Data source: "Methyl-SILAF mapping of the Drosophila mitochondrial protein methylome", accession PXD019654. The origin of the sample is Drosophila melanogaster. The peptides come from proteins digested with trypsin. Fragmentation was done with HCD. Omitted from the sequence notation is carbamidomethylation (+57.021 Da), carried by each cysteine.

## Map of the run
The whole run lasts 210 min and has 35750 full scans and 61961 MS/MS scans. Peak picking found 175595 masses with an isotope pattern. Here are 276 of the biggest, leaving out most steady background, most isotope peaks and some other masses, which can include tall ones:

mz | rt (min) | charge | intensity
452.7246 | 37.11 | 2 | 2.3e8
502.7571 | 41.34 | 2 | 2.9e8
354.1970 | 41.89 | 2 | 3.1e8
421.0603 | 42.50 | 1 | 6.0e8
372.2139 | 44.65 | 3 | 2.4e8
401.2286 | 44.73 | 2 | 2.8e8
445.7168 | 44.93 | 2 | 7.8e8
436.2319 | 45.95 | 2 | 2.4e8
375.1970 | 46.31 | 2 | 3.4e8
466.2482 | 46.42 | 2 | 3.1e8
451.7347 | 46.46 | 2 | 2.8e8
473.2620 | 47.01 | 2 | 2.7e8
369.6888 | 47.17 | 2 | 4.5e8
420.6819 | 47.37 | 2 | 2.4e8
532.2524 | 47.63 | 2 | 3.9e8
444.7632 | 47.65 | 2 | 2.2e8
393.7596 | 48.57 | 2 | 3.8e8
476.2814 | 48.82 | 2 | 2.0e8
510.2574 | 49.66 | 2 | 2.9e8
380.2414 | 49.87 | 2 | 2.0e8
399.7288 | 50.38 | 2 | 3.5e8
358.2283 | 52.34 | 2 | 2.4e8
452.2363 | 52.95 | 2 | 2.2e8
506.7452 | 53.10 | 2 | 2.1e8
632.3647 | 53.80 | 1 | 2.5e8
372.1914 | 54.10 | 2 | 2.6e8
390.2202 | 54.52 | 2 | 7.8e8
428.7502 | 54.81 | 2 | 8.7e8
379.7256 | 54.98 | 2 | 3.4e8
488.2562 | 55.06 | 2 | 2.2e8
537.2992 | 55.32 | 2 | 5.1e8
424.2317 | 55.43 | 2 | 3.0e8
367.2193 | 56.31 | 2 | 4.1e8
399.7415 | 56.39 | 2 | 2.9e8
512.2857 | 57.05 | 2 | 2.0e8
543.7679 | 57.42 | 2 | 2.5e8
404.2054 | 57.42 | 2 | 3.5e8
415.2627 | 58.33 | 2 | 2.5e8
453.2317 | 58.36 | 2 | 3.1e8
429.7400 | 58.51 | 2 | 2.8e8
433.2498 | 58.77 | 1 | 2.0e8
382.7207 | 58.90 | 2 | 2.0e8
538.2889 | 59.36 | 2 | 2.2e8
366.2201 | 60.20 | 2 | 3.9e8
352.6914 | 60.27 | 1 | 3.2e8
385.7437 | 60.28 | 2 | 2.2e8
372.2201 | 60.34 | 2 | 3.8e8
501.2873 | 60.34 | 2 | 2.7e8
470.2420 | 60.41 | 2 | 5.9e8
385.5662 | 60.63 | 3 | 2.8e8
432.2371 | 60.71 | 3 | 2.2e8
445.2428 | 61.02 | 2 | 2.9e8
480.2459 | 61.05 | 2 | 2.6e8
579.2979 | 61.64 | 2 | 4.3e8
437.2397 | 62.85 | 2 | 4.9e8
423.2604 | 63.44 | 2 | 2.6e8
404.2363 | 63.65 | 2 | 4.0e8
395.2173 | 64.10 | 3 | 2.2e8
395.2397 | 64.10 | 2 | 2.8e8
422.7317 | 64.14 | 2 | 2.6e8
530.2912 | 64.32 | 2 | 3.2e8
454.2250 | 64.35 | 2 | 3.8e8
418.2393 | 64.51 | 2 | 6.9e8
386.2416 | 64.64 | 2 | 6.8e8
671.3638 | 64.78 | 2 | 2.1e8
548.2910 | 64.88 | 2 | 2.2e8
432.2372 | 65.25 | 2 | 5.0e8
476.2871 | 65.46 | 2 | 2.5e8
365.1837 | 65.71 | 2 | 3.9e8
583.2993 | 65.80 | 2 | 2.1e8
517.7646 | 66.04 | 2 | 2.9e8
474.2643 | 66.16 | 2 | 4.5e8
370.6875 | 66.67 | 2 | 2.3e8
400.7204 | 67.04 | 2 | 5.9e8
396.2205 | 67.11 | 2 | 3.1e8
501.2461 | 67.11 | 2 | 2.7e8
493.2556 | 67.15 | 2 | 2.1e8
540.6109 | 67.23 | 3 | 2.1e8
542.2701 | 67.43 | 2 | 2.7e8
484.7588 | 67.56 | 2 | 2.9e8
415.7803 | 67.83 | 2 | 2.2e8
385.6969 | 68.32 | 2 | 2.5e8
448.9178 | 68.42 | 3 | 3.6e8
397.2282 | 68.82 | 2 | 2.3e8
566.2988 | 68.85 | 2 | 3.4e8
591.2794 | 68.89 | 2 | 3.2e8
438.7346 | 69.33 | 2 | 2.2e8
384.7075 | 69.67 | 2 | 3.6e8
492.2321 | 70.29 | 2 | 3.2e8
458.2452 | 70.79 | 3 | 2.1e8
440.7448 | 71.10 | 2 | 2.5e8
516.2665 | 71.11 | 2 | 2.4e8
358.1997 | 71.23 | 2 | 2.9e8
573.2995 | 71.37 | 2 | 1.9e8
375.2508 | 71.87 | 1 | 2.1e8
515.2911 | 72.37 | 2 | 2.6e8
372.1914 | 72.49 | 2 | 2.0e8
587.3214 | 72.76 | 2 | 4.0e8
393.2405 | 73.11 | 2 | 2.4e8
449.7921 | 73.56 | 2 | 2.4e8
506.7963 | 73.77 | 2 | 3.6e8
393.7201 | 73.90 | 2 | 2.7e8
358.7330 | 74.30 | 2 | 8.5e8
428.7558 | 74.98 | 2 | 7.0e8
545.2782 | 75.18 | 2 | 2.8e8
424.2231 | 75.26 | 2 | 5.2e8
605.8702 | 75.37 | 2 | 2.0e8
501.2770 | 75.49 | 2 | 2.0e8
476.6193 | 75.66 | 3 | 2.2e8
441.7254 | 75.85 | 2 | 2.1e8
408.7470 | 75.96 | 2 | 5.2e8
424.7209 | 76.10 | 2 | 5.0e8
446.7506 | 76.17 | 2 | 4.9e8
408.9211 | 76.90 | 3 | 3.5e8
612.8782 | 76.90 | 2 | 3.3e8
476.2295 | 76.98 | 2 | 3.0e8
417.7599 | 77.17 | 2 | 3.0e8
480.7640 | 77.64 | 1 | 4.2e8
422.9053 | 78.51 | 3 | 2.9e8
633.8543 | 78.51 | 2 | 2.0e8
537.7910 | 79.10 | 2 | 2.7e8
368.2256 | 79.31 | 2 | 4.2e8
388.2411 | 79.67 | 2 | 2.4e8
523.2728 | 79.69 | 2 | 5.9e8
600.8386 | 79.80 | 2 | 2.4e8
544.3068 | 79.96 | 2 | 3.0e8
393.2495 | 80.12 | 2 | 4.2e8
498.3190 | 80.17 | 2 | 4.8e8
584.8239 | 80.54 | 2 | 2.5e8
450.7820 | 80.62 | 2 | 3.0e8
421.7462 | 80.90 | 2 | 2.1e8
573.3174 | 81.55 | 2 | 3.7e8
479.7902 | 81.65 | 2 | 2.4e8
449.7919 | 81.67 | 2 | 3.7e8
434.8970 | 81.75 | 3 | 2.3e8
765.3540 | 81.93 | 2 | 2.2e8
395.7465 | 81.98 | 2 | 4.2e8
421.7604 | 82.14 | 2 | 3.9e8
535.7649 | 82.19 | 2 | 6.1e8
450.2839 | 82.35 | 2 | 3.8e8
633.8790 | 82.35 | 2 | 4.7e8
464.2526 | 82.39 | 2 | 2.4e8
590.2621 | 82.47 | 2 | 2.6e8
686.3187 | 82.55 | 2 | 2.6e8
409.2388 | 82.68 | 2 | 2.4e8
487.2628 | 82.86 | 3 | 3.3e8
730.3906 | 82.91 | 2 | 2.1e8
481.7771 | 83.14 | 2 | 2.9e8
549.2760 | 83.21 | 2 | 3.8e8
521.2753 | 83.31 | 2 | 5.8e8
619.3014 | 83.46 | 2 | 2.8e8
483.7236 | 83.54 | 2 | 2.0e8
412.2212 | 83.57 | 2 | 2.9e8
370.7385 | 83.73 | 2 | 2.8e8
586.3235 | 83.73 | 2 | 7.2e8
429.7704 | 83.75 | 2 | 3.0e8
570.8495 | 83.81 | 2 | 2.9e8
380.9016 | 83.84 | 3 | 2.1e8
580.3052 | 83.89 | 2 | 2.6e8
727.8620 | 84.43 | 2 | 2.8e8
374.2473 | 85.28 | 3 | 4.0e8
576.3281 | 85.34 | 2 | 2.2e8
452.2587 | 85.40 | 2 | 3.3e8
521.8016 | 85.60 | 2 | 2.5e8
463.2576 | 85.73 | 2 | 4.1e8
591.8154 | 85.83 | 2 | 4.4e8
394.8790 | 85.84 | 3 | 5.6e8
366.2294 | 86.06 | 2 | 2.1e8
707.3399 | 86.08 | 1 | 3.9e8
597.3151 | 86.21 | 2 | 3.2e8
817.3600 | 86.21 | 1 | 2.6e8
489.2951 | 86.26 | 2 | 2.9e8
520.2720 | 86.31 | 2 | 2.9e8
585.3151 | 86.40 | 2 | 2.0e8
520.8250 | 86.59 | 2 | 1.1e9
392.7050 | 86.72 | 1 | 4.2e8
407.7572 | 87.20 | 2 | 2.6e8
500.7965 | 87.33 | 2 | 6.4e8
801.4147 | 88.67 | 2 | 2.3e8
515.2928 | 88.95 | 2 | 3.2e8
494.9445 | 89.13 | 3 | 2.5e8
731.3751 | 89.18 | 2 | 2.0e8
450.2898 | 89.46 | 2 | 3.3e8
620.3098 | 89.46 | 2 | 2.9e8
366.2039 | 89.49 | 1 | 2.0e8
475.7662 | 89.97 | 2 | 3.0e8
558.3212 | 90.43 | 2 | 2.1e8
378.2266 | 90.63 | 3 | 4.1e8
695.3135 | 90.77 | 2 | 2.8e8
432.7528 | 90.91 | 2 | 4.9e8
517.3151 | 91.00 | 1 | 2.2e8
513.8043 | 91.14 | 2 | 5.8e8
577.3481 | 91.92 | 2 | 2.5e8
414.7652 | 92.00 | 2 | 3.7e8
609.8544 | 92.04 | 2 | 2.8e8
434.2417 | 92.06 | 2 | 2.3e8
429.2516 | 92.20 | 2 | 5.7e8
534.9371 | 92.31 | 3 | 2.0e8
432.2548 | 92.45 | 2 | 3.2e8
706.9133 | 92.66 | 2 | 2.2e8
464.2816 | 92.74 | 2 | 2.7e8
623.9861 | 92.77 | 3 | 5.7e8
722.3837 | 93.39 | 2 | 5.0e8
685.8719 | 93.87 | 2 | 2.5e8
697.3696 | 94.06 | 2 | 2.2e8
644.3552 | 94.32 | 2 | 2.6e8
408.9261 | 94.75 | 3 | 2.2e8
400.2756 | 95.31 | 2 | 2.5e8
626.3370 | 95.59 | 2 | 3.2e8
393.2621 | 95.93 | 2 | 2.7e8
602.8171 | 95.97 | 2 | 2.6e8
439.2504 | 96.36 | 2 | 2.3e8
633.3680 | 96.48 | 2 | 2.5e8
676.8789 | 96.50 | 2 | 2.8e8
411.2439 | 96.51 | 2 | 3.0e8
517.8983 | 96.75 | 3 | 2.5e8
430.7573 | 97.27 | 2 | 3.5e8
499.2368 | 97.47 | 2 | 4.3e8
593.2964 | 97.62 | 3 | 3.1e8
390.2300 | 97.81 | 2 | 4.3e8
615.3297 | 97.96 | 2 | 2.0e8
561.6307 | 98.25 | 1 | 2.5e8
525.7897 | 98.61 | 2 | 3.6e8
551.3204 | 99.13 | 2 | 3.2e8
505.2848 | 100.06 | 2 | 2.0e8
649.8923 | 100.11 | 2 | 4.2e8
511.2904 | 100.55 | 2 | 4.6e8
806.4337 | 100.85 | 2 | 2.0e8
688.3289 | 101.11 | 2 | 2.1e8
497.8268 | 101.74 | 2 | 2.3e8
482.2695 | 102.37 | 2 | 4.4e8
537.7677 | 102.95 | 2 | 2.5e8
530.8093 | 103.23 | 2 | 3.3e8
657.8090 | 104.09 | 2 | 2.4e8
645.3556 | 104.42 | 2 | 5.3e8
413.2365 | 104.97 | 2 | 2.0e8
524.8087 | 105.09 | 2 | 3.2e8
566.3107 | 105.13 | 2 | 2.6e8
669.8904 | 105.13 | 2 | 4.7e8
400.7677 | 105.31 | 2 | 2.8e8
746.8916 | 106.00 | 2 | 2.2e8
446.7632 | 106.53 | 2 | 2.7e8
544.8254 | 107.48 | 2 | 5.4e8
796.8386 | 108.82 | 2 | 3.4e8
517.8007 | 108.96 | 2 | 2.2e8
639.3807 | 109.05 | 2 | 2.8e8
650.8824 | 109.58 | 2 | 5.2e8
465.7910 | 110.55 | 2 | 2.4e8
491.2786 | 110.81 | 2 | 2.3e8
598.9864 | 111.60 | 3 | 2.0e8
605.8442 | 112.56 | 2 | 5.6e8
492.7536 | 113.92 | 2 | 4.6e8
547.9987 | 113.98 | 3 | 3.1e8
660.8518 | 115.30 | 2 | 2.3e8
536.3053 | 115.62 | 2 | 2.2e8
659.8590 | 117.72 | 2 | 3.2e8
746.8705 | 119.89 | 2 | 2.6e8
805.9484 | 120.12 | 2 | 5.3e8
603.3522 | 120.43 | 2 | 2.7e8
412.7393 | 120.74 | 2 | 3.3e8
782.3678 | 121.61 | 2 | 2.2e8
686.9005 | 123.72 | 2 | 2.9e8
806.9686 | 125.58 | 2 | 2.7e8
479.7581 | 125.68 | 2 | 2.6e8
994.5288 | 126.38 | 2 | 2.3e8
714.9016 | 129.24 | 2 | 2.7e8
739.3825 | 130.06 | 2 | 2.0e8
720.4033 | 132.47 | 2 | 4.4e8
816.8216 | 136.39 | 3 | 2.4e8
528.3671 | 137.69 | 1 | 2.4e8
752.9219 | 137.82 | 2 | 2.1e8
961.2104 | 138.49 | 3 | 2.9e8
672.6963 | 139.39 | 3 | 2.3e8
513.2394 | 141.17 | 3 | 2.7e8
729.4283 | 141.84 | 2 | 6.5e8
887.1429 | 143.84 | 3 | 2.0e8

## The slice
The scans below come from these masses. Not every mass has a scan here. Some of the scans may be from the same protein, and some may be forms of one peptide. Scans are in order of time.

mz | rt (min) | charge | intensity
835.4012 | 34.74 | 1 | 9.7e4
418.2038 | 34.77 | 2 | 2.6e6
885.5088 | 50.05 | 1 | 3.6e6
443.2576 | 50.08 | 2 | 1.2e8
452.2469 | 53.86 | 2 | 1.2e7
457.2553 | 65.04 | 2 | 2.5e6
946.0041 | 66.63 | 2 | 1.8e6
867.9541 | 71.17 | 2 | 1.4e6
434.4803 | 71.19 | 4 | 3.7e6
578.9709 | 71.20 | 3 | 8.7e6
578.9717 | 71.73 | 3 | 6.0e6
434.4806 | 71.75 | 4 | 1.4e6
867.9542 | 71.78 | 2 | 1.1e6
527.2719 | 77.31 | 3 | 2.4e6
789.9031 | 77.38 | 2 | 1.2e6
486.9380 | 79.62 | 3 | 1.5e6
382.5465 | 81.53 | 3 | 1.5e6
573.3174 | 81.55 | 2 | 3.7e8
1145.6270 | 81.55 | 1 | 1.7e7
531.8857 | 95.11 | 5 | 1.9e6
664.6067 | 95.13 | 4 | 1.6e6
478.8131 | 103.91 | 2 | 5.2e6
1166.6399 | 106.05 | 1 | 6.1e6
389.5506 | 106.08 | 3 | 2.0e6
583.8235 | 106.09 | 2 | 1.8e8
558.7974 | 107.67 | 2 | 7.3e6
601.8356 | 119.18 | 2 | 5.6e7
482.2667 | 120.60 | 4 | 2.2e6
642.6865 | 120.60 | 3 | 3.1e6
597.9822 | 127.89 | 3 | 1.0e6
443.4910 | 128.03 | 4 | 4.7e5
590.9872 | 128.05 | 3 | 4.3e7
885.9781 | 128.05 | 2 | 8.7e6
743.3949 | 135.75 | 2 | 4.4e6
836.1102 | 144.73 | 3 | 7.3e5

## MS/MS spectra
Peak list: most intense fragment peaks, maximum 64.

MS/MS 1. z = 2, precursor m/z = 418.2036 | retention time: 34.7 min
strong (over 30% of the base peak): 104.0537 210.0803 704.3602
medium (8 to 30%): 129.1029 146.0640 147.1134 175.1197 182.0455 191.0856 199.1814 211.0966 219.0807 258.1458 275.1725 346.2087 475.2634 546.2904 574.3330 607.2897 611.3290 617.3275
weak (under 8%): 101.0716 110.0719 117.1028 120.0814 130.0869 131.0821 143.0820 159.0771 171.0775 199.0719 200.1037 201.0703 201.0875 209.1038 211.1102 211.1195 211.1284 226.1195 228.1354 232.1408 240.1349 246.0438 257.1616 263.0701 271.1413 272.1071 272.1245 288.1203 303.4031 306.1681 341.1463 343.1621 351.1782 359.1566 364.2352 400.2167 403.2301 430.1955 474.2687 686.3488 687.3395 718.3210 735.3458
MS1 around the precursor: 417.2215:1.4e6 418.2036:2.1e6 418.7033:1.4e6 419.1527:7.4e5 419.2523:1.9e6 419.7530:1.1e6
Leading candidate: MSAEAAQK
Reliability: high, 99%
Lower-ranked matches: -
Labelled peaks: {"101.0716": "immonium Q", "104.0537": "immonium M", "129.1029": "y1-H2O", "130.0869": "y1-NH3", "147.1134": "y1", "191.0856": "a2", "201.0703": "b2-H2O", "219.0807": "b2", "257.1616": "y2-H2O", "258.1458": "y2-NH3", "271.1413": "int(AAQ)", "272.1071": "b3-H2O", "272.1245": "int(AEA)", "275.1725": "y2", "288.1203": "int(SAE)", "343.1621": "int(AEAA)", "346.2087": "y3", "359.1566": "int(SAEA)", "400.2167": "y4-NH3", "546.2904": "y5", "617.3275": "y6", "686.3488": "y7-H2O", "687.3395": "y7-NH3", "704.3602": "y7"}

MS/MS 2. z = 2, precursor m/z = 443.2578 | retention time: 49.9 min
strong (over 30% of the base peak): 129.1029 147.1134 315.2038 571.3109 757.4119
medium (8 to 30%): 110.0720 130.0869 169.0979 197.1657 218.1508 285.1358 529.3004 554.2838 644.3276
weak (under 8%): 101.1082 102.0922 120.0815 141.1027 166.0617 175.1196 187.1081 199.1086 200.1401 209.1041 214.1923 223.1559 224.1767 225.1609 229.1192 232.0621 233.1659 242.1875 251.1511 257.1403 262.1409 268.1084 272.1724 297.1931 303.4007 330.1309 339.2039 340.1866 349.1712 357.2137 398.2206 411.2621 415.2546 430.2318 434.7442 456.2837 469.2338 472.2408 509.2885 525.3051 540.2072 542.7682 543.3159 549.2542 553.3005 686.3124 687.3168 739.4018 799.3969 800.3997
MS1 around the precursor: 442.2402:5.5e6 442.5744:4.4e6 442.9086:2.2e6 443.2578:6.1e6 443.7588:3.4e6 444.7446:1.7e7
Leading candidate: KLDVDPAK
Reliability: high, 99%
Lower-ranked matches: -
Labelled peaks: {"101.1082": "a1", "129.1029": "y1-H2O", "130.0869": "y1-NH3", "141.1027": "int(PA-CO)", "147.1134": "y1", "169.0979": "int(PA)", "200.1401": "y2-H2O", "214.1923": "a2", "218.1508": "y2", "224.1767": "b2-H2O", "225.1609": "b2-NH3", "229.1192": "int(LD)", "242.1875": "b2", "297.1931": "y3-H2O", "315.2038": "y3", "330.1309": "int(DVD)", "339.2039": "b3-H2O", "340.1866": "b3-NH3", "357.2137": "b3", "430.2318": "y4", "434.7442": "precursor-NH3 2+", "456.2837": "b4", "529.3004": "y5", "543.3159": "a5", "553.3005": "b5-H2O", "554.2838": "b5-NH3", "571.3109": "b5", "644.3276": "y6", "739.4018": "b7", "757.4119": "y7"}
Looks chimeric with: KIFHIHAESDK, 3+, precursor 442.24. Ions: y2 262.1409, y3 349.1712, y5 549.2542, y6 686.3124, y7 799.3969

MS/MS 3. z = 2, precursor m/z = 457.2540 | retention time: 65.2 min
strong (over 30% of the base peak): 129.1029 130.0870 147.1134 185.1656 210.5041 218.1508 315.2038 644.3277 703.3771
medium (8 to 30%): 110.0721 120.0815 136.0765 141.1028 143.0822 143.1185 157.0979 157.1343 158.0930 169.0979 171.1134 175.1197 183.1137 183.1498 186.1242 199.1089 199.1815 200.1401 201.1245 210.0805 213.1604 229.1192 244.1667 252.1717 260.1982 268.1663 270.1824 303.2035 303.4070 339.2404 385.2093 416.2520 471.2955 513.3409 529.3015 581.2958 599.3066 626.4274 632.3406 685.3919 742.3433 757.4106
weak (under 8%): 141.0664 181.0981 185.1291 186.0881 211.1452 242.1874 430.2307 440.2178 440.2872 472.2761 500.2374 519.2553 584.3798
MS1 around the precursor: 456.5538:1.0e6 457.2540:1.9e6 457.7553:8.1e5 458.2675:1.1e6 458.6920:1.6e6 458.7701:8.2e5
Relative to scan 2, this peptide measures about 27.99 Da heavier. The peaks in common include that scan's y1, y2, y3, y4, y5, y6 and y7. Moved by the same mass: that scan's b2 to 270.1824, b3 to 385.2093, b5 to 599.3066.
Leading candidate: (+27.99)-KLDVDPAK
Reliability: fairly high, 90%
Lower-ranked matches: -
Labelled peaks: {"129.1029": "a1", "130.0870": "y1-NH3", "141.1028": "int(PA-CO)", "147.1134": "y1", "157.0979": "b1", "169.0979": "int(PA)", "200.1401": "y2-H2O", "201.1245": "y2-NH3", "218.1508": "y2", "229.1192": "int(LD)", "242.1874": "a2", "252.1717": "b2-H2O", "270.1824": "b2", "315.2038": "y3", "385.2093": "b3", "430.2307": "y4", "529.3015": "y5", "581.2958": "b5-H2O", "599.3066": "b5", "644.3277": "y6", "757.4106": "y7"}

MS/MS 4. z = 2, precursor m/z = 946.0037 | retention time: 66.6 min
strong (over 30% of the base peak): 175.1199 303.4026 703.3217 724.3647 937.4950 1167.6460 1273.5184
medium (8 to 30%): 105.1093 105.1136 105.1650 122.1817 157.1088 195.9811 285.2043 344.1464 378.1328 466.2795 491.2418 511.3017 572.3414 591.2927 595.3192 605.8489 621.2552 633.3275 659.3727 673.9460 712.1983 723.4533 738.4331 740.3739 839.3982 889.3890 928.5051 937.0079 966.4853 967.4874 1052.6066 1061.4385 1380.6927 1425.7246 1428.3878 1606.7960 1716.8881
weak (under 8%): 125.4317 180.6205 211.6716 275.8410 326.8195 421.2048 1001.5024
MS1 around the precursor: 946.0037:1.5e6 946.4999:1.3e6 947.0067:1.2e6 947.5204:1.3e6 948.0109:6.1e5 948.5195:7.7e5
Leading candidate: RKPEIVISEDEEYKR
Reliability: high, 99%
Lower-ranked matches: -
Labelled peaks: {"157.1088": "y1-H2O", "175.1199": "y1", "285.2043": "b2", "466.2795": "y3", "511.3017": "b4", "595.3192": "y4", "723.4533": "b6", "724.3647": "y5", "839.3982": "y6", "937.0079": "precursor-H2O 2+", "937.4950": "precursor-NH3 2+", "1052.6066": "b9", "1167.6460": "b10", "1380.6927": "y11", "1425.7246": "b12", "1606.7960": "y13", "1716.8881": "b14"}

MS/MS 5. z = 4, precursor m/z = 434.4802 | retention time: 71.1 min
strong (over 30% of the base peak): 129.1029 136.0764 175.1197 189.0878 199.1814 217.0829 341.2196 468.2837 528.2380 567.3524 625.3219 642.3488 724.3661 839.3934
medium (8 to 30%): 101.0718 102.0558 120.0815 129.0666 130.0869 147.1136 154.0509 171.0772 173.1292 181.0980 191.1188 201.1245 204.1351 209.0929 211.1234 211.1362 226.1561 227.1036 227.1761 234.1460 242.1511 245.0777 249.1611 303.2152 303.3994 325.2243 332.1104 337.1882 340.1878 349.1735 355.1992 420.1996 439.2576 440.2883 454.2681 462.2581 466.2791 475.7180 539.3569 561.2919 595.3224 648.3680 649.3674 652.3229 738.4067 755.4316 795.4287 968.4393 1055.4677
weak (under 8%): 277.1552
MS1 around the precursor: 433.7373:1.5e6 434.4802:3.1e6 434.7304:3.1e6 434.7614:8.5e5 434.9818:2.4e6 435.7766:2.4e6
Relative to scan 4, the neutral mass is about 156.10 Da lighter. Recurring here: that scan's y1, y3, y4, y5 and y6. Moved by the same mass: that scan's b4 to 355.1992 (b3 here), b6 to 567.3524 (b5 here).
Leading candidate: KPEIVISEDEEYKR
Reliability: high, 99%
Lower-ranked matches: -
Labelled peaks: {"102.0558": "immonium E", "136.0764": "immonium Y", "173.1292": "int(IS-CO)", "175.1197": "y1", "189.0878": "int(SE-CO)", "201.1245": "int(IS)", "209.0929": "int(PE-H2O)", "217.0829": "int(SE)", "226.1561": "b2", "227.1036": "int(PE)", "245.0777": "int(ED)", "303.2152": "y2", "332.1104": "int(SED)", "337.1882": "b3-H2O", "340.1878": "int(PEI)", "355.1992": "b3", "420.1996": "y6 2+", "439.2576": "int(PEIV)", "466.2791": "y3", "468.2837": "b4", "475.7180": "y7-H2O 2+", "528.2380": "y8 2+", "539.3569": "a5", "567.3524": "b5", "595.3224": "y4", "724.3661": "y5", "839.3934": "y6", "968.4393": "y7", "1055.4677": "y8"}
Looks chimeric with: LLSDVPPK, 2+, precursor 434.76. Ions: y1 147.1136, b2 227.1761, y3 341.2196, y4 440.2883, y6 642.3488, y7 755.4316

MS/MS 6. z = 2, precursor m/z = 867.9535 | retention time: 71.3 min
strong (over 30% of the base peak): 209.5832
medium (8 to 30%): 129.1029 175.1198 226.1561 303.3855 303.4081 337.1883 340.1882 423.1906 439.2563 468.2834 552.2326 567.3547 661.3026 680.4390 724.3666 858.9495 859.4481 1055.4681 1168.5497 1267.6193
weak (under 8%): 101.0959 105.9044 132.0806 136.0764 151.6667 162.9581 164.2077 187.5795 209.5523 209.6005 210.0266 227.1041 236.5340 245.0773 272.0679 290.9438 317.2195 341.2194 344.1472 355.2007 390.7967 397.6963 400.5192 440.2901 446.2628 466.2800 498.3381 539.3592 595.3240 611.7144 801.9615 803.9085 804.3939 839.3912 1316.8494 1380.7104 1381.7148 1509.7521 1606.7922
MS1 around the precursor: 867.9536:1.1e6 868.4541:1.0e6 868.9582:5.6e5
The same neutral mass as scan 5, in a different charge state and at about the same time. The peaks in common include scan 5's b4, b5, y1, y3, y4, y5, y6 and y8.
Leading candidate: KPEIVISEDEEYKR
Reliability: high, 99%
Lower-ranked matches: -
Labelled peaks: {"136.0764": "immonium Y", "175.1198": "y1", "226.1561": "b2", "337.1883": "b3-H2O", "340.1882": "int(PEI)", "355.2007": "b3", "439.2563": "int(PEIV)", "440.2901": "a4", "466.2800": "y3", "468.2834": "b4", "539.3592": "a5", "567.3547": "b5", "595.3240": "y4", "680.4390": "b6", "724.3666": "y5", "803.9085": "y13 2+", "839.3912": "y6", "858.9495": "precursor-H2O 2+", "859.4481": "precursor-NH3 2+", "1055.4681": "y8", "1168.5497": "y9", "1267.6193": "y10", "1380.7104": "y11", "1381.7148": "y11 M+1", "1509.7521": "y12", "1606.7922": "y13"}

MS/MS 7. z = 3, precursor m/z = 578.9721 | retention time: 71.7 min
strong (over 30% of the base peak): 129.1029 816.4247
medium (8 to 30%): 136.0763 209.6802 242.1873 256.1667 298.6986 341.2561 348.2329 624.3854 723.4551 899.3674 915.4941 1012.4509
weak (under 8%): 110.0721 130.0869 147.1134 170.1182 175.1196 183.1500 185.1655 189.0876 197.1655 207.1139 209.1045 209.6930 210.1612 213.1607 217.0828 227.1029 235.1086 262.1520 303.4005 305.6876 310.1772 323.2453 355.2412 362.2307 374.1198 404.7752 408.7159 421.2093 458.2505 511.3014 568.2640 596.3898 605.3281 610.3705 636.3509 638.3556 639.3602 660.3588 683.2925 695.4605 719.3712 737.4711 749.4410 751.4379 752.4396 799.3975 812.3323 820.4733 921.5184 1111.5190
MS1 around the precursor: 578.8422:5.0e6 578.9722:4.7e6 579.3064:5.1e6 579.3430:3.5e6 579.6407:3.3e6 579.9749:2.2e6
Compared with scan 4, the neutral mass is about 156.10 Da lighter. Recurring here: scan 4's b4 and b6. Shifted by that mass: that scan's y3 to 310.1772 (y2 here), y5 to 568.2640 (y4 here), y6 to 683.2925 (y5 here).
Leading candidate: RKPEIVISEDEEYK
Reliability: high, 99%
Lower-ranked matches: -
Labelled peaks: {"129.1029": "y1-H2O", "130.0869": "y1-NH3", "136.0763": "immonium Y", "147.1134": "y1", "310.1772": "y2", "362.2307": "b6 2+", "374.1198": "int(EDE)", "421.2093": "y3-H2O", "511.3014": "b4", "568.2640": "y4", "596.3898": "a5", "624.3854": "b5", "683.2925": "y5", "695.4605": "a6", "723.4551": "b6", "812.3323": "y6", "899.3674": "y7", "1012.4509": "y8", "1111.5190": "y9"}

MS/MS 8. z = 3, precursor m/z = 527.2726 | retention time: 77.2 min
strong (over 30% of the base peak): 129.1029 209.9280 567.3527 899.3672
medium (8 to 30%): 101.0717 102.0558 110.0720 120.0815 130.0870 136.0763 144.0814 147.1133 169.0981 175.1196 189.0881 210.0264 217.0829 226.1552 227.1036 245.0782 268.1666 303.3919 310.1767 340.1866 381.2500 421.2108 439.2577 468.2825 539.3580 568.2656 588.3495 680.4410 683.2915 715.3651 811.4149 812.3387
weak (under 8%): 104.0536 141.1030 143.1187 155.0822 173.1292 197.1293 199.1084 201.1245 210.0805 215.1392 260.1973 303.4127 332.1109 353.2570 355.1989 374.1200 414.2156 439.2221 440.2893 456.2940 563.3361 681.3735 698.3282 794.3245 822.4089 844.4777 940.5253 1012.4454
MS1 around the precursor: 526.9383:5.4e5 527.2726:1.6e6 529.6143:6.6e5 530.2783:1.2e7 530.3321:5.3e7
Leading candidate: KPEIVISEDEEYK picked at isotope +1
Reliability: high, 99%
Lower-ranked matches: -
Labelled peaks: {"102.0558": "immonium E", "129.1029": "y1-H2O", "130.0870": "y1-NH3", "136.0763": "immonium Y", "147.1133": "y1", "169.0981": "b3-H2O 2+", "173.1292": "int(IS-CO)", "189.0881": "int(SE-CO)", "199.1084": "int(PE-CO)", "201.1245": "int(IS)", "217.0829": "int(SE)", "226.1552": "b2", "227.1036": "int(PE)", "245.0782": "int(ED)", "310.1767": "y2", "332.1109": "int(SED)", "340.1866": "int(PEI)", "355.1989": "b3", "374.1200": "int(EDE)", "421.2108": "y3-H2O", "439.2221": "y3", "439.2577": "int(PEIV)", "440.2893": "a4", "468.2825": "b4", "539.3580": "a5", "567.3527": "b5", "568.2656": "y4", "680.4410": "b6", "683.2915": "y5", "794.3245": "y6-H2O", "812.3387": "y6", "899.3672": "y7", "1012.4454": "y8"}

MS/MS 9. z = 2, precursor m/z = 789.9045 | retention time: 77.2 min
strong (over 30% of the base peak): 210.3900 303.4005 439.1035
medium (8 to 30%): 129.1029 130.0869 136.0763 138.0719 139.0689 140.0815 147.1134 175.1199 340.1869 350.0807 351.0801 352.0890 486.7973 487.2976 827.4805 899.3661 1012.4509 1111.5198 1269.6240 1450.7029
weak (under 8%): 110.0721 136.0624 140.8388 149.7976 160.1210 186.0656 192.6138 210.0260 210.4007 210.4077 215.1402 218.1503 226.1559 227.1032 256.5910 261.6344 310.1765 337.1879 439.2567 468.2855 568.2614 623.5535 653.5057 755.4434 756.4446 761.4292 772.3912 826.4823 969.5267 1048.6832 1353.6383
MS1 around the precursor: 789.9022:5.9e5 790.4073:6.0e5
Compared with scan 5, this peptide measures about 156.10 Da lighter. Shared peaks include that scan's b2 and b4. Moved by the same mass: scan 5's y2 to 147.1134 (y1 here), y3 to 310.1765 (y2 here), y5 to 568.2614 (y4 here), y8 to 899.3661 (y7 here).
Leading candidate: KPEIVISEDEEYK
Reliability: high, 99%
Lower-ranked matches: -
Labelled peaks: {"129.1029": "y1-H2O", "130.0869": "y1-NH3", "136.0763": "immonium Y", "147.1134": "y1", "226.1559": "b2", "310.1765": "y2", "337.1879": "b3-H2O", "340.1869": "int(PEI)", "439.2567": "int(PEIV)", "468.2855": "b4", "568.2614": "y4", "899.3661": "y7", "1012.4509": "y8", "1111.5198": "y9", "1269.6240": "b11", "1353.6383": "y11", "1450.7029": "y12"}

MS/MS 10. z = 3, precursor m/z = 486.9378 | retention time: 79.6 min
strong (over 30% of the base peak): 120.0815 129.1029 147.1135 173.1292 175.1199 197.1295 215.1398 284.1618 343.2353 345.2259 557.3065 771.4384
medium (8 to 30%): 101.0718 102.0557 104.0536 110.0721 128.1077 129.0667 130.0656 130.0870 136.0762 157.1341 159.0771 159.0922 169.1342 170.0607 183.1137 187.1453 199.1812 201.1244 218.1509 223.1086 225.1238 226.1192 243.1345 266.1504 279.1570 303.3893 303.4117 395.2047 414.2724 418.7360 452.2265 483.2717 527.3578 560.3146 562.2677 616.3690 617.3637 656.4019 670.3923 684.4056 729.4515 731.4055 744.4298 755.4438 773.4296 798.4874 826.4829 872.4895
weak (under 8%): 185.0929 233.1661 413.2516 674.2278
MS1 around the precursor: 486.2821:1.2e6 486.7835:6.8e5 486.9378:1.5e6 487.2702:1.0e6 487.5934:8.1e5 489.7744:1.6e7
Leading candidate: ANKVFQDEIAPVK
Reliability: high, 99%
Lower-ranked matches: -
Labelled peaks: {"101.0718": "immonium Q", "102.0557": "immonium E", "120.0815": "immonium F", "129.1029": "y1-H2O", "130.0870": "y1-NH3", "147.1135": "y1", "343.2353": "y3", "413.2516": "b4", "414.2724": "y4", "527.3578": "y5", "656.4019": "y6"}

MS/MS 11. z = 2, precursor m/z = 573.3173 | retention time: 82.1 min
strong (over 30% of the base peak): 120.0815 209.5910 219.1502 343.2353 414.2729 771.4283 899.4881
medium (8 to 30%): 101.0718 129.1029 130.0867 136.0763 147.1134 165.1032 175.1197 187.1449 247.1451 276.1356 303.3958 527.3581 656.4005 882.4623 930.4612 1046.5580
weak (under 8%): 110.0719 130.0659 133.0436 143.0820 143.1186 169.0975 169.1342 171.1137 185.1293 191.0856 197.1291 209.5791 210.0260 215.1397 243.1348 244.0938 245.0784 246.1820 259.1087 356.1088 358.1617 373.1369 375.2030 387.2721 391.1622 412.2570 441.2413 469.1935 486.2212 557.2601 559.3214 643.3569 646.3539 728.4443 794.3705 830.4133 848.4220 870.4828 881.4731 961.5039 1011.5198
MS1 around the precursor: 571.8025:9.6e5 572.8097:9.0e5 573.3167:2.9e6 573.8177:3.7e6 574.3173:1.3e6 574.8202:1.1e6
Relative to scan 10, the neutral mass is about 313.17 Da lighter. The peaks in common include that scan's y1, y3, y4, y5 and y6.
Leading candidate: VFQDEIAPVK
Reliability: high, 99%
Lower-ranked matches: -
Labelled peaks: {"101.0718": "immonium Q", "120.0815": "immonium F", "129.1029": "y1-H2O", "130.0867": "y1-NH3", "147.1134": "y1", "169.0975": "int(AP)", "169.1342": "int(PV-CO)", "185.1293": "int(IA)", "197.1291": "int(PV)", "215.1397": "int(EI-CO)", "219.1502": "a2", "243.1348": "int(EI)", "244.0938": "int(QD)", "245.0784": "int(DE)", "246.1820": "y2", "247.1451": "b2", "276.1356": "int(FQ)", "343.2353": "y3", "358.1617": "int(DEI)", "373.1369": "int(QDE)", "375.2030": "b3", "391.1622": "int(FQD)", "414.2729": "y4", "441.2413": "y8-H2O 2+", "486.2212": "int(QDEI)", "527.3581": "y5", "656.4005": "y6", "771.4283": "y7", "881.4731": "y8-H2O", "882.4623": "y8-NH3", "899.4881": "y8", "1046.5580": "y9"}

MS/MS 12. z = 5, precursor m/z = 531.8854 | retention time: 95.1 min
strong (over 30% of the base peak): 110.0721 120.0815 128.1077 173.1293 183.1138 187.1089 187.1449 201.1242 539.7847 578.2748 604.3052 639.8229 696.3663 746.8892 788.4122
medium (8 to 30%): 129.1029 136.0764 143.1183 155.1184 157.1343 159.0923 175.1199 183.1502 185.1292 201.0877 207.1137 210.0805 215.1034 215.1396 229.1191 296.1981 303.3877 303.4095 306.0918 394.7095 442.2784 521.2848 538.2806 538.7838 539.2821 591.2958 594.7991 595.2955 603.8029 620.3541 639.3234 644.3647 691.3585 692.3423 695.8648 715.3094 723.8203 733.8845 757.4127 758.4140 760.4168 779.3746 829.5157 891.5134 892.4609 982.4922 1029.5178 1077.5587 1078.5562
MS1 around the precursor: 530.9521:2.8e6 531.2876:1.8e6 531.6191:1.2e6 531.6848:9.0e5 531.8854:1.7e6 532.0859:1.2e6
Leading candidate: LDVDPAKVNVHGGAVSIGHPIGMSGAR picked at isotope +1
Reliability: fairly high, 85%
Lower-ranked matches: -
Labelled peaks: {"110.0721": "immonium H", "175.1199": "y1", "201.1242": "a2", "229.1191": "b2", "394.7095": "y8 2+", "539.2821": "y11-H2O 2+", "539.7847": "y11-NH3 2+", "578.2748": "y6", "691.3585": "y7", "696.3663": "y15-H2O 2+", "733.8845": "y16 2+", "788.4122": "y8", "982.4922": "y10", "1077.5587": "y11-H2O", "1078.5562": "y11-NH3"}

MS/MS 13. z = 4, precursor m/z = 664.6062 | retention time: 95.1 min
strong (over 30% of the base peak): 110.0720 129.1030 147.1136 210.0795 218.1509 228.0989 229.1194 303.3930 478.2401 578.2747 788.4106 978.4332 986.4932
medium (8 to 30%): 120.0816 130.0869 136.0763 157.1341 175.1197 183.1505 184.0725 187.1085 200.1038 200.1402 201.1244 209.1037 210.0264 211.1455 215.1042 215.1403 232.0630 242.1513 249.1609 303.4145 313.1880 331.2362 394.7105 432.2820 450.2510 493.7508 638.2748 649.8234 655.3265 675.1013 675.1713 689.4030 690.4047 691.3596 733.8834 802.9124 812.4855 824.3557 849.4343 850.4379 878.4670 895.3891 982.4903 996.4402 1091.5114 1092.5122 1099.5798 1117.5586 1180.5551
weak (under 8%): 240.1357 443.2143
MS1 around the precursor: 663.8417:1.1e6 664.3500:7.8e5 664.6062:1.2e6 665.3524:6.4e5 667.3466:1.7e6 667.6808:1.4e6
Leading candidate: LDVDPAKVNVHGGAVSIGHPIGMSGAR picked at isotope +1
Reliability: fairly high, 90%
Lower-ranked matches: -
Labelled peaks: {"110.0720": "immonium H", "175.1197": "y1", "201.1244": "a2", "229.1194": "b2", "313.1880": "int(VNV)", "394.7105": "y8 2+", "443.2143": "b4", "450.2510": "int(VNVH)", "578.2747": "y6", "691.3596": "y7", "733.8834": "y16 2+", "788.4106": "y8", "982.4903": "y10"}

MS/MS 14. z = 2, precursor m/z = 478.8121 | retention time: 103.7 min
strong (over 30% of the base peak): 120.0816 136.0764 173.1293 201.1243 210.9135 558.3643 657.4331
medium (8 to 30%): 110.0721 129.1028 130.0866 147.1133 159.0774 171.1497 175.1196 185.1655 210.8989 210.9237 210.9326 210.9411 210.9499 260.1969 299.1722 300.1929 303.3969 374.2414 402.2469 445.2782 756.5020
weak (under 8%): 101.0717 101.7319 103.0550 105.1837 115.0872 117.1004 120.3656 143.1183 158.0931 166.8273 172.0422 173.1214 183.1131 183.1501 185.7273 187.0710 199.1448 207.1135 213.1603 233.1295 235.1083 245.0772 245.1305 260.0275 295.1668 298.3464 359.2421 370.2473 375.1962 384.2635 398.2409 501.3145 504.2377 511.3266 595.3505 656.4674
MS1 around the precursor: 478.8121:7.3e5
Leading candidate: SLVVLANIK
Reliability: high, 99%
Lower-ranked matches: -
Labelled peaks: {"129.1028": "y1-H2O", "130.0866": "y1-NH3", "147.1133": "y1", "173.1293": "a2", "183.1131": "b2-H2O", "201.1243": "b2", "260.1969": "y2", "299.1722": "int(LAN)", "300.1929": "b3", "374.2414": "y3", "398.2409": "int(VLAN)", "445.2782": "y4", "558.3643": "y5", "657.4331": "y6", "756.5020": "y7"}

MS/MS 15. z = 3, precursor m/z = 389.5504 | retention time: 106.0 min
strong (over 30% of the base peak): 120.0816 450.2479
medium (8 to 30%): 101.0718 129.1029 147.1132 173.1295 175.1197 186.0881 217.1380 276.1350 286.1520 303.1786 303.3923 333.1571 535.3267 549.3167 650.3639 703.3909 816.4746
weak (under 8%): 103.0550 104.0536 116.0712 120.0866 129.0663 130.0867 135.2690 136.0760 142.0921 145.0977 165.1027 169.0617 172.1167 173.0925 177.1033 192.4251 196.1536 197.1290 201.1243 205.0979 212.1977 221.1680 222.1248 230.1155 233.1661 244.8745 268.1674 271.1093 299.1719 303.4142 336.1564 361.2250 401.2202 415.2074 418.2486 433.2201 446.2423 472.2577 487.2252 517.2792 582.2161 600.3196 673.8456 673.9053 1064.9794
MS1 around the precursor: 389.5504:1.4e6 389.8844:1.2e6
Leading candidate: FGQLATVFQR
Reliability: high, 99%
Lower-ranked matches: -
Labelled peaks: {"101.0718": "immonium Q", "120.0816": "immonium F", "145.0977": "int(AT-CO)", "173.0925": "int(AT)", "173.1295": "int(TV-CO)", "175.1197": "y1", "177.1033": "a2", "186.0881": "int(GQ)", "201.1243": "int(TV)", "205.0979": "b2", "276.1350": "int(FQ)", "286.1520": "y2-NH3", "299.1719": "int(GQL)", "303.1786": "y2", "333.1571": "b3", "418.2486": "a4", "433.2201": "y3-NH3", "446.2423": "b4", "450.2479": "y3", "517.2792": "b5", "549.3167": "y4", "600.3196": "b6-H2O", "650.3639": "y5", "703.3909": "y6-H2O", "816.4746": "y7-H2O"}

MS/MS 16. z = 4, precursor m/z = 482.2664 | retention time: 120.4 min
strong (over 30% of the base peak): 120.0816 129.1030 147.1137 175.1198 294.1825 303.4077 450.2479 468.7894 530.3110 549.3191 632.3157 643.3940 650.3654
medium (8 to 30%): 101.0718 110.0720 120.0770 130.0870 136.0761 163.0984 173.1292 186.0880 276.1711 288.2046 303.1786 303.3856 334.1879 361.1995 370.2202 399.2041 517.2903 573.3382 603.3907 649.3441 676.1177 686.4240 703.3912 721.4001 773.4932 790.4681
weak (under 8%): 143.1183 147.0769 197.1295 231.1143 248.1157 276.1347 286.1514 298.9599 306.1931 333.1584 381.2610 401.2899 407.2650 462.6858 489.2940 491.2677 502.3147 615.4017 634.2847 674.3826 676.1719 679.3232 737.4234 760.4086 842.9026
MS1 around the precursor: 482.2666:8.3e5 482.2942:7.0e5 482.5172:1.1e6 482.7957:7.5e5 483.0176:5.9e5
Against scan 15, the neutral mass is about 759.41 Da heavier. Shared peaks include that scan's y1, y2, y3, y4 and y5.
Leading candidate: RVNFDKFGQLATVFQR
Reliability: high, 99%
Lower-ranked matches: -
Labelled peaks: {"101.0718": "immonium Q", "120.0770": "b2-NH3 2+", "120.0816": "immonium F", "175.1198": "y1", "286.1514": "y2-NH3", "303.1786": "y2", "333.1584": "int(FGQ)", "361.1995": "y6 2+", "370.2202": "b3", "450.2479": "y3", "489.2940": "a4", "517.2903": "b4", "549.3191": "y4", "632.3157": "b5", "650.3654": "y5", "703.3912": "y6-H2O", "721.4001": "y6", "760.4086": "b6"}

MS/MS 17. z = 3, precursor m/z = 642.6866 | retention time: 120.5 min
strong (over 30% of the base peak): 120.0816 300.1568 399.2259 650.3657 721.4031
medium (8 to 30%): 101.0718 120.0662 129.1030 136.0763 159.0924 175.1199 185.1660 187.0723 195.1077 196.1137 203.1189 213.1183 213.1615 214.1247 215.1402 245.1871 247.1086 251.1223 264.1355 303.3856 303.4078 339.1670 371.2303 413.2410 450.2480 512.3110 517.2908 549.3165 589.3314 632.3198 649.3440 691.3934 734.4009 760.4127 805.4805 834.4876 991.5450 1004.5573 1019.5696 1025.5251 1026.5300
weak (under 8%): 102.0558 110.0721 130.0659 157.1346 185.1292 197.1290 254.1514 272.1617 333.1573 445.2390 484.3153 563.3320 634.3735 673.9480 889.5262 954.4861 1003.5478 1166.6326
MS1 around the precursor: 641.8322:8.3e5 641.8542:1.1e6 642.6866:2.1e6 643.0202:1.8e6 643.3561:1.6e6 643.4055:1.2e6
The same neutral mass as scan 16, in a different charge state and at about the same time. The peaks in common include scan 16's b4, b5, b6, y1, y3, y4, y5 and y6.
Leading candidate: RVNFDKFGQLATVFQR
Reliability: high, 99%
Lower-ranked matches: -
Labelled peaks: {"101.0718": "immonium Q", "120.0816": "immonium F", "175.1199": "y1", "254.1514": "int(ATV-H2O)", "272.1617": "int(ATV)", "333.1573": "int(FGQ)", "445.2390": "b7-H2O 2+", "450.2480": "y3", "517.2908": "b4", "549.3165": "y4", "632.3198": "b5", "650.3657": "y5", "721.4031": "y6", "760.4127": "b6", "834.4876": "y7", "1019.5696": "y9", "1166.6326": "y10"}

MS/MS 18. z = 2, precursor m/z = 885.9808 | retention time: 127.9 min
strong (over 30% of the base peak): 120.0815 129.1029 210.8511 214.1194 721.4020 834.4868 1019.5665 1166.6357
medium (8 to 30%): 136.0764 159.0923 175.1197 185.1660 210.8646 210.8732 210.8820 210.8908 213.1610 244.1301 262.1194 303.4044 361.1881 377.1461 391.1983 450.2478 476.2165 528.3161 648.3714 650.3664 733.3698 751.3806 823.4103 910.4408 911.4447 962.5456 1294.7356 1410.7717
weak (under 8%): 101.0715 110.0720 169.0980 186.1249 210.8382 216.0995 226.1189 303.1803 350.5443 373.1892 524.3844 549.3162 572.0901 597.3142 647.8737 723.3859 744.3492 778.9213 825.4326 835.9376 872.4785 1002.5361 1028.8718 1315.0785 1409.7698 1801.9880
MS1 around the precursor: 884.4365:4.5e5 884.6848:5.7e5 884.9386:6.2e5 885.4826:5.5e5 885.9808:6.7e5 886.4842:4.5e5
Leading candidate: VNFDKFGQLATVFQR picked at isotope +1
Reliability: high, 99%
Lower-ranked matches: -
Labelled peaks: {"101.0715": "immonium Q", "120.0815": "immonium F", "175.1197": "y1", "186.1249": "a2", "214.1194": "b2", "244.1301": "int(DK)", "262.1194": "int(NF)", "303.1803": "y2", "361.1881": "b3", "377.1461": "int(NFD)", "391.1983": "int(FDK)", "450.2478": "y3", "476.2165": "b4", "549.3162": "y4", "647.8737": "y11 2+", "648.3714": "y11 2+ M+1", "650.3664": "y5", "721.4020": "y6", "723.3859": "a6", "733.3698": "b6-H2O", "751.3806": "b6", "778.9213": "y13 2+", "834.4868": "y7", "835.9376": "y14 2+", "962.5456": "y8", "1002.5361": "y9-NH3", "1019.5665": "y9", "1166.6357": "y10", "1294.7356": "y11", "1409.7698": "y12", "1410.7717": "y12 M+1"}

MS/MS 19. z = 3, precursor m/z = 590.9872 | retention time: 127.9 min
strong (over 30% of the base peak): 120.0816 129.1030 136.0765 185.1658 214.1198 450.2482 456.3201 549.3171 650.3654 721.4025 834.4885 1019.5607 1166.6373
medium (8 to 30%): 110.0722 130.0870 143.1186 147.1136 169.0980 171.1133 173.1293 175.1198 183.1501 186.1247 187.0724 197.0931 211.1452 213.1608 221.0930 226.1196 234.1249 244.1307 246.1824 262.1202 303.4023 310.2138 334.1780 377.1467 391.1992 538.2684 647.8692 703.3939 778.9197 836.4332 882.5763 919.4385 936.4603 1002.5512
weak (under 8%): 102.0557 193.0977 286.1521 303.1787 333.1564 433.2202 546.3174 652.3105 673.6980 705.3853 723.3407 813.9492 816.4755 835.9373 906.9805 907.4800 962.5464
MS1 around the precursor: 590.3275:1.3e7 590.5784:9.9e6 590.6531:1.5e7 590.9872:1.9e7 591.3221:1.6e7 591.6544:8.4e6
Leading candidate: VNFDKFGQLATVFQR picked at isotope +1
Reliability: high, 99%
Lower-ranked matches: -
Labelled peaks: {"120.0816": "immonium F", "175.1198": "y1", "186.1247": "a2", "197.0931": "b2-NH3", "214.1198": "b2", "234.1249": "int(NF-CO)", "244.1307": "int(DK)", "262.1202": "int(NF)", "286.1521": "y2-NH3", "303.1787": "y2", "333.1564": "int(FGQ)", "377.1467": "int(NFD)", "391.1992": "int(FDK)", "433.2202": "y3-NH3", "450.2482": "y3", "538.2684": "int(FDKF)", "549.3171": "y4", "647.8692": "y11 2+", "650.3654": "y5", "703.3939": "y6-H2O", "705.3853": "y12 2+", "721.4025": "y6", "778.9197": "y13 2+", "816.4755": "y7-H2O", "834.4885": "y7", "835.9373": "y14 2+", "836.4332": "y14 2+ M+1", "919.4385": "b8-NH3", "936.4603": "b8", "962.5464": "y8", "1019.5607": "y9", "1166.6373": "y10"}

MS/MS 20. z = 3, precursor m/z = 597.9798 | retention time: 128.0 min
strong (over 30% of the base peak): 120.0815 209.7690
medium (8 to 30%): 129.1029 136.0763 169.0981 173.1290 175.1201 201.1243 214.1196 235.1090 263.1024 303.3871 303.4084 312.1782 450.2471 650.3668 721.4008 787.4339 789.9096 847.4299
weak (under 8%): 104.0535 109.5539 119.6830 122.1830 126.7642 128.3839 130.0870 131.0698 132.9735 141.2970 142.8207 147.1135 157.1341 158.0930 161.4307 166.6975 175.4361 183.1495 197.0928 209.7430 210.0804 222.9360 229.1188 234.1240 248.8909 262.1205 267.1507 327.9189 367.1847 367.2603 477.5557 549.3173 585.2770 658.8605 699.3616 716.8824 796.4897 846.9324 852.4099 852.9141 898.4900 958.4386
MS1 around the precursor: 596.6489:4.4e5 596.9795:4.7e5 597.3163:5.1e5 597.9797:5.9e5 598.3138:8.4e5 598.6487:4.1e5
Against scan 16, the neutral mass is about 134.12 Da lighter. The peaks in common include that scan's y1, y3, y4, y5 and y6.
Leading candidate: VNFDKFGQLATVFQR with a sodium ion in place of a proton (+21.982 Da) (unlocalised)
Reliability: fairly high, 90%
Lower-ranked matches: -
Labelled peaks: {"120.0815": "immonium F", "158.0930": "y1-NH3", "175.1201": "y1", "197.0928": "b2-NH3", "214.1196": "b2", "450.2471": "y3", "549.3173": "y4", "650.3668": "y5", "721.4008": "y6", "789.9096": "y13 2+", "846.9324": "y14 2+", "847.4299": "y14 2+ M+1", "958.4386": "b8"}

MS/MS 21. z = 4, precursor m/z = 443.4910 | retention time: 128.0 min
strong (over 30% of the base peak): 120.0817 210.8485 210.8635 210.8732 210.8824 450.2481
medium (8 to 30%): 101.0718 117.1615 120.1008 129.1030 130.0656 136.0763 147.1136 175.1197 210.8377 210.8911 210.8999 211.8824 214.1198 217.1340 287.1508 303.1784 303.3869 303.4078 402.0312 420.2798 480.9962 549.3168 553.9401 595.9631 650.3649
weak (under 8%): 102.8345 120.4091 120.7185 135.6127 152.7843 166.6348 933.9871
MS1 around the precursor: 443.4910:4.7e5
Leading candidate: VNFDKFGQLATVFQR picked at isotope +1
Reliability: fairly high, 90%
Lower-ranked matches: -
Labelled peaks: {"101.0718": "immonium Q", "120.0817": "immonium F", "175.1197": "y1", "214.1198": "b2", "303.1784": "y2", "450.2481": "y3", "549.3168": "y4", "650.3649": "y5"}

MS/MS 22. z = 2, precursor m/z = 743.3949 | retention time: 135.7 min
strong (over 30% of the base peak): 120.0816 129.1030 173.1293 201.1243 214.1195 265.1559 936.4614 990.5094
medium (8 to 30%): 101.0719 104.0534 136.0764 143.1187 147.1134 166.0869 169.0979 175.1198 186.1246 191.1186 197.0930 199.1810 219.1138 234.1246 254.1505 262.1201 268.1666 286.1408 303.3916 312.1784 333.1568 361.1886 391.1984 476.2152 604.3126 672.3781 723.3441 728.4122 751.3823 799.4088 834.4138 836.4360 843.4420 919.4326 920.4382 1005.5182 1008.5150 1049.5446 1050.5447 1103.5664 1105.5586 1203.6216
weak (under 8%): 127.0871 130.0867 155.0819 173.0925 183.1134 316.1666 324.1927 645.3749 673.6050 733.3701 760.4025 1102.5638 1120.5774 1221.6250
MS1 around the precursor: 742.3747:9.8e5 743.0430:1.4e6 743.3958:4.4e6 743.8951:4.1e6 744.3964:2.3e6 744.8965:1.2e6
Leading candidate: VNFDKFGQLATVF
Reliability: high, 99%
Lower-ranked matches: -
Labelled peaks: {"101.0719": "immonium Q", "120.0816": "immonium F", "155.0819": "int(AT-H2O)", "166.0869": "y1", "173.0925": "int(AT)", "173.1293": "int(TV-CO)", "183.1134": "int(TV-H2O)", "186.1246": "a2", "197.0930": "b2-NH3", "201.1243": "int(TV)", "214.1195": "b2", "234.1246": "int(NF-CO)", "262.1201": "int(NF)", "265.1559": "y2", "333.1568": "int(FGQ)", "361.1886": "b3", "391.1984": "int(FDK)", "476.2152": "b4", "604.3126": "b5", "733.3701": "b6-H2O", "751.3823": "b6", "919.4326": "b8-NH3", "920.4382": "b8-NH3 M+1", "936.4614": "b8", "1049.5446": "b9", "1050.5447": "b9 M+1", "1102.5638": "b10-H2O", "1103.5664": "b10-NH3", "1120.5774": "b10", "1203.6216": "b11-H2O", "1221.6250": "b11"}

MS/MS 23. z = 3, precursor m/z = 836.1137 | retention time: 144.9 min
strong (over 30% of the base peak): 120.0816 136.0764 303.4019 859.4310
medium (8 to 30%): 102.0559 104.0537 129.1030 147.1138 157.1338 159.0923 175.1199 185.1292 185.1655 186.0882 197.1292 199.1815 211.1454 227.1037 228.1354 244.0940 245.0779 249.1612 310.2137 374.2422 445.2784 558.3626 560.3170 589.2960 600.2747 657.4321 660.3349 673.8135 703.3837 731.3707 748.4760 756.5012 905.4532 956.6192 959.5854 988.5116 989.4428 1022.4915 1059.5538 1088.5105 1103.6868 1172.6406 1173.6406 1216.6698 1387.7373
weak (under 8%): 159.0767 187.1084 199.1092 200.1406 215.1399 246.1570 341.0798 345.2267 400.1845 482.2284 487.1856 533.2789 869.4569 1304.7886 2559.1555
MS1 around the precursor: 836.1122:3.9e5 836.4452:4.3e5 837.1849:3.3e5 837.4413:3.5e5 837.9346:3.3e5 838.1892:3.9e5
Leading candidate: KEDVAMWEVNEAFSLVVLANIK picked at isotope +1
Reliability: fairly high, 90%
Lower-ranked matches: -
Labelled peaks: {"102.0559": "immonium E", "104.0537": "immonium M", "120.0816": "immonium F", "129.1030": "y1-H2O", "147.1138": "y1", "159.0923": "immonium W", "374.2422": "y3", "445.2784": "y4", "558.3626": "y5", "657.4321": "y6", "756.5012": "y7", "956.6192": "y9", "989.4428": "b8", "1088.5105": "b9", "1103.6868": "y10"}

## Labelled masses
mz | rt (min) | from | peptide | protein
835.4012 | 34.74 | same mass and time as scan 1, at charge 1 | MSAEAAQK | Acat1
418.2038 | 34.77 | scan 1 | MSAEAAQK | Acat1
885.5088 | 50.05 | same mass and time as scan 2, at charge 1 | KLDVDPAK | Acat1
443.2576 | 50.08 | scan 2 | KLDVDPAK | Acat1
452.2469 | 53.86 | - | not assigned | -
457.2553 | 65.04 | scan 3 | (+27.99)-KLDVDPAK | Acat1
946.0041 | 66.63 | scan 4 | RKPEIVISEDEEYKR | Acat1
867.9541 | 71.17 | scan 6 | KPEIVISEDEEYKR | Acat1
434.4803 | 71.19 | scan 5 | KPEIVISEDEEYKR | Acat1
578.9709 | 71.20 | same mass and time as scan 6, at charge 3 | KPEIVISEDEEYKR | Acat1
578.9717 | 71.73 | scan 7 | RKPEIVISEDEEYK | Acat1
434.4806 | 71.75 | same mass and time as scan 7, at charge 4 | RKPEIVISEDEEYK | Acat1
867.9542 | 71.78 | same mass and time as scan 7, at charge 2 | RKPEIVISEDEEYK | Acat1
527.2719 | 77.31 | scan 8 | KPEIVISEDEEYK picked at isotope +1 | Acat1
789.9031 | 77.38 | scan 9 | KPEIVISEDEEYK | Acat1
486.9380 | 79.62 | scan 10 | ANKVFQDEIAPVK | Acat1
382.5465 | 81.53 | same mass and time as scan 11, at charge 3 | VFQDEIAPVK | Acat1
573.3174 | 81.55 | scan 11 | VFQDEIAPVK | Acat1
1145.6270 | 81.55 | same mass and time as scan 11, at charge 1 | VFQDEIAPVK | Acat1
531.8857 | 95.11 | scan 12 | LDVDPAKVNVHGGAVSIGHPIGMSGAR picked at isotope +1 | Acat1
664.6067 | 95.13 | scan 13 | LDVDPAKVNVHGGAVSIGHPIGMSGAR picked at isotope +1 | Acat1
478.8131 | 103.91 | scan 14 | SLVVLANIK | Acat1
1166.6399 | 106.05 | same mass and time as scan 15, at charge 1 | FGQLATVFQR | Acat1
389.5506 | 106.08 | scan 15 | FGQLATVFQR | Acat1
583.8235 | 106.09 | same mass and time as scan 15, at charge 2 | FGQLATVFQR | Acat1
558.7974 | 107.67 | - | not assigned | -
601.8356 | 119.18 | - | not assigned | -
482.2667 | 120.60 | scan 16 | RVNFDKFGQLATVFQR | Acat1
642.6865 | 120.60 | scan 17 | RVNFDKFGQLATVFQR | Acat1
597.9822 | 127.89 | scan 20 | VNFDKFGQLATVFQR with a sodium ion in place of a proton (+21.982 Da) (unlocalised) | Acat1
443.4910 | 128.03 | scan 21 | VNFDKFGQLATVFQR picked at isotope +1 | Acat1
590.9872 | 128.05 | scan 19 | VNFDKFGQLATVFQR picked at isotope +1 | Acat1
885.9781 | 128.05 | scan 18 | VNFDKFGQLATVFQR picked at isotope +1 | Acat1
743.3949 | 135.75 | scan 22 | VNFDKFGQLATVF | Acat1
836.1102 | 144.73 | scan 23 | KEDVAMWEVNEAFSLVVLANIK picked at isotope +1 | Acat1

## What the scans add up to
- Scans 1, 2, 3, 4, 5, 6, 7, 8, 9, 10, 11, 12, 13, 14, 15, 16, 17, 18, 19, 20, 21, 22 and 23: 15 peptides of Acetyl-CoA acetyltransferase 1, isoform A (Acat1, Q9W3N9). These scans cover residues 210-222, 227-256, 279-286 and 327-376 of its 410 residues.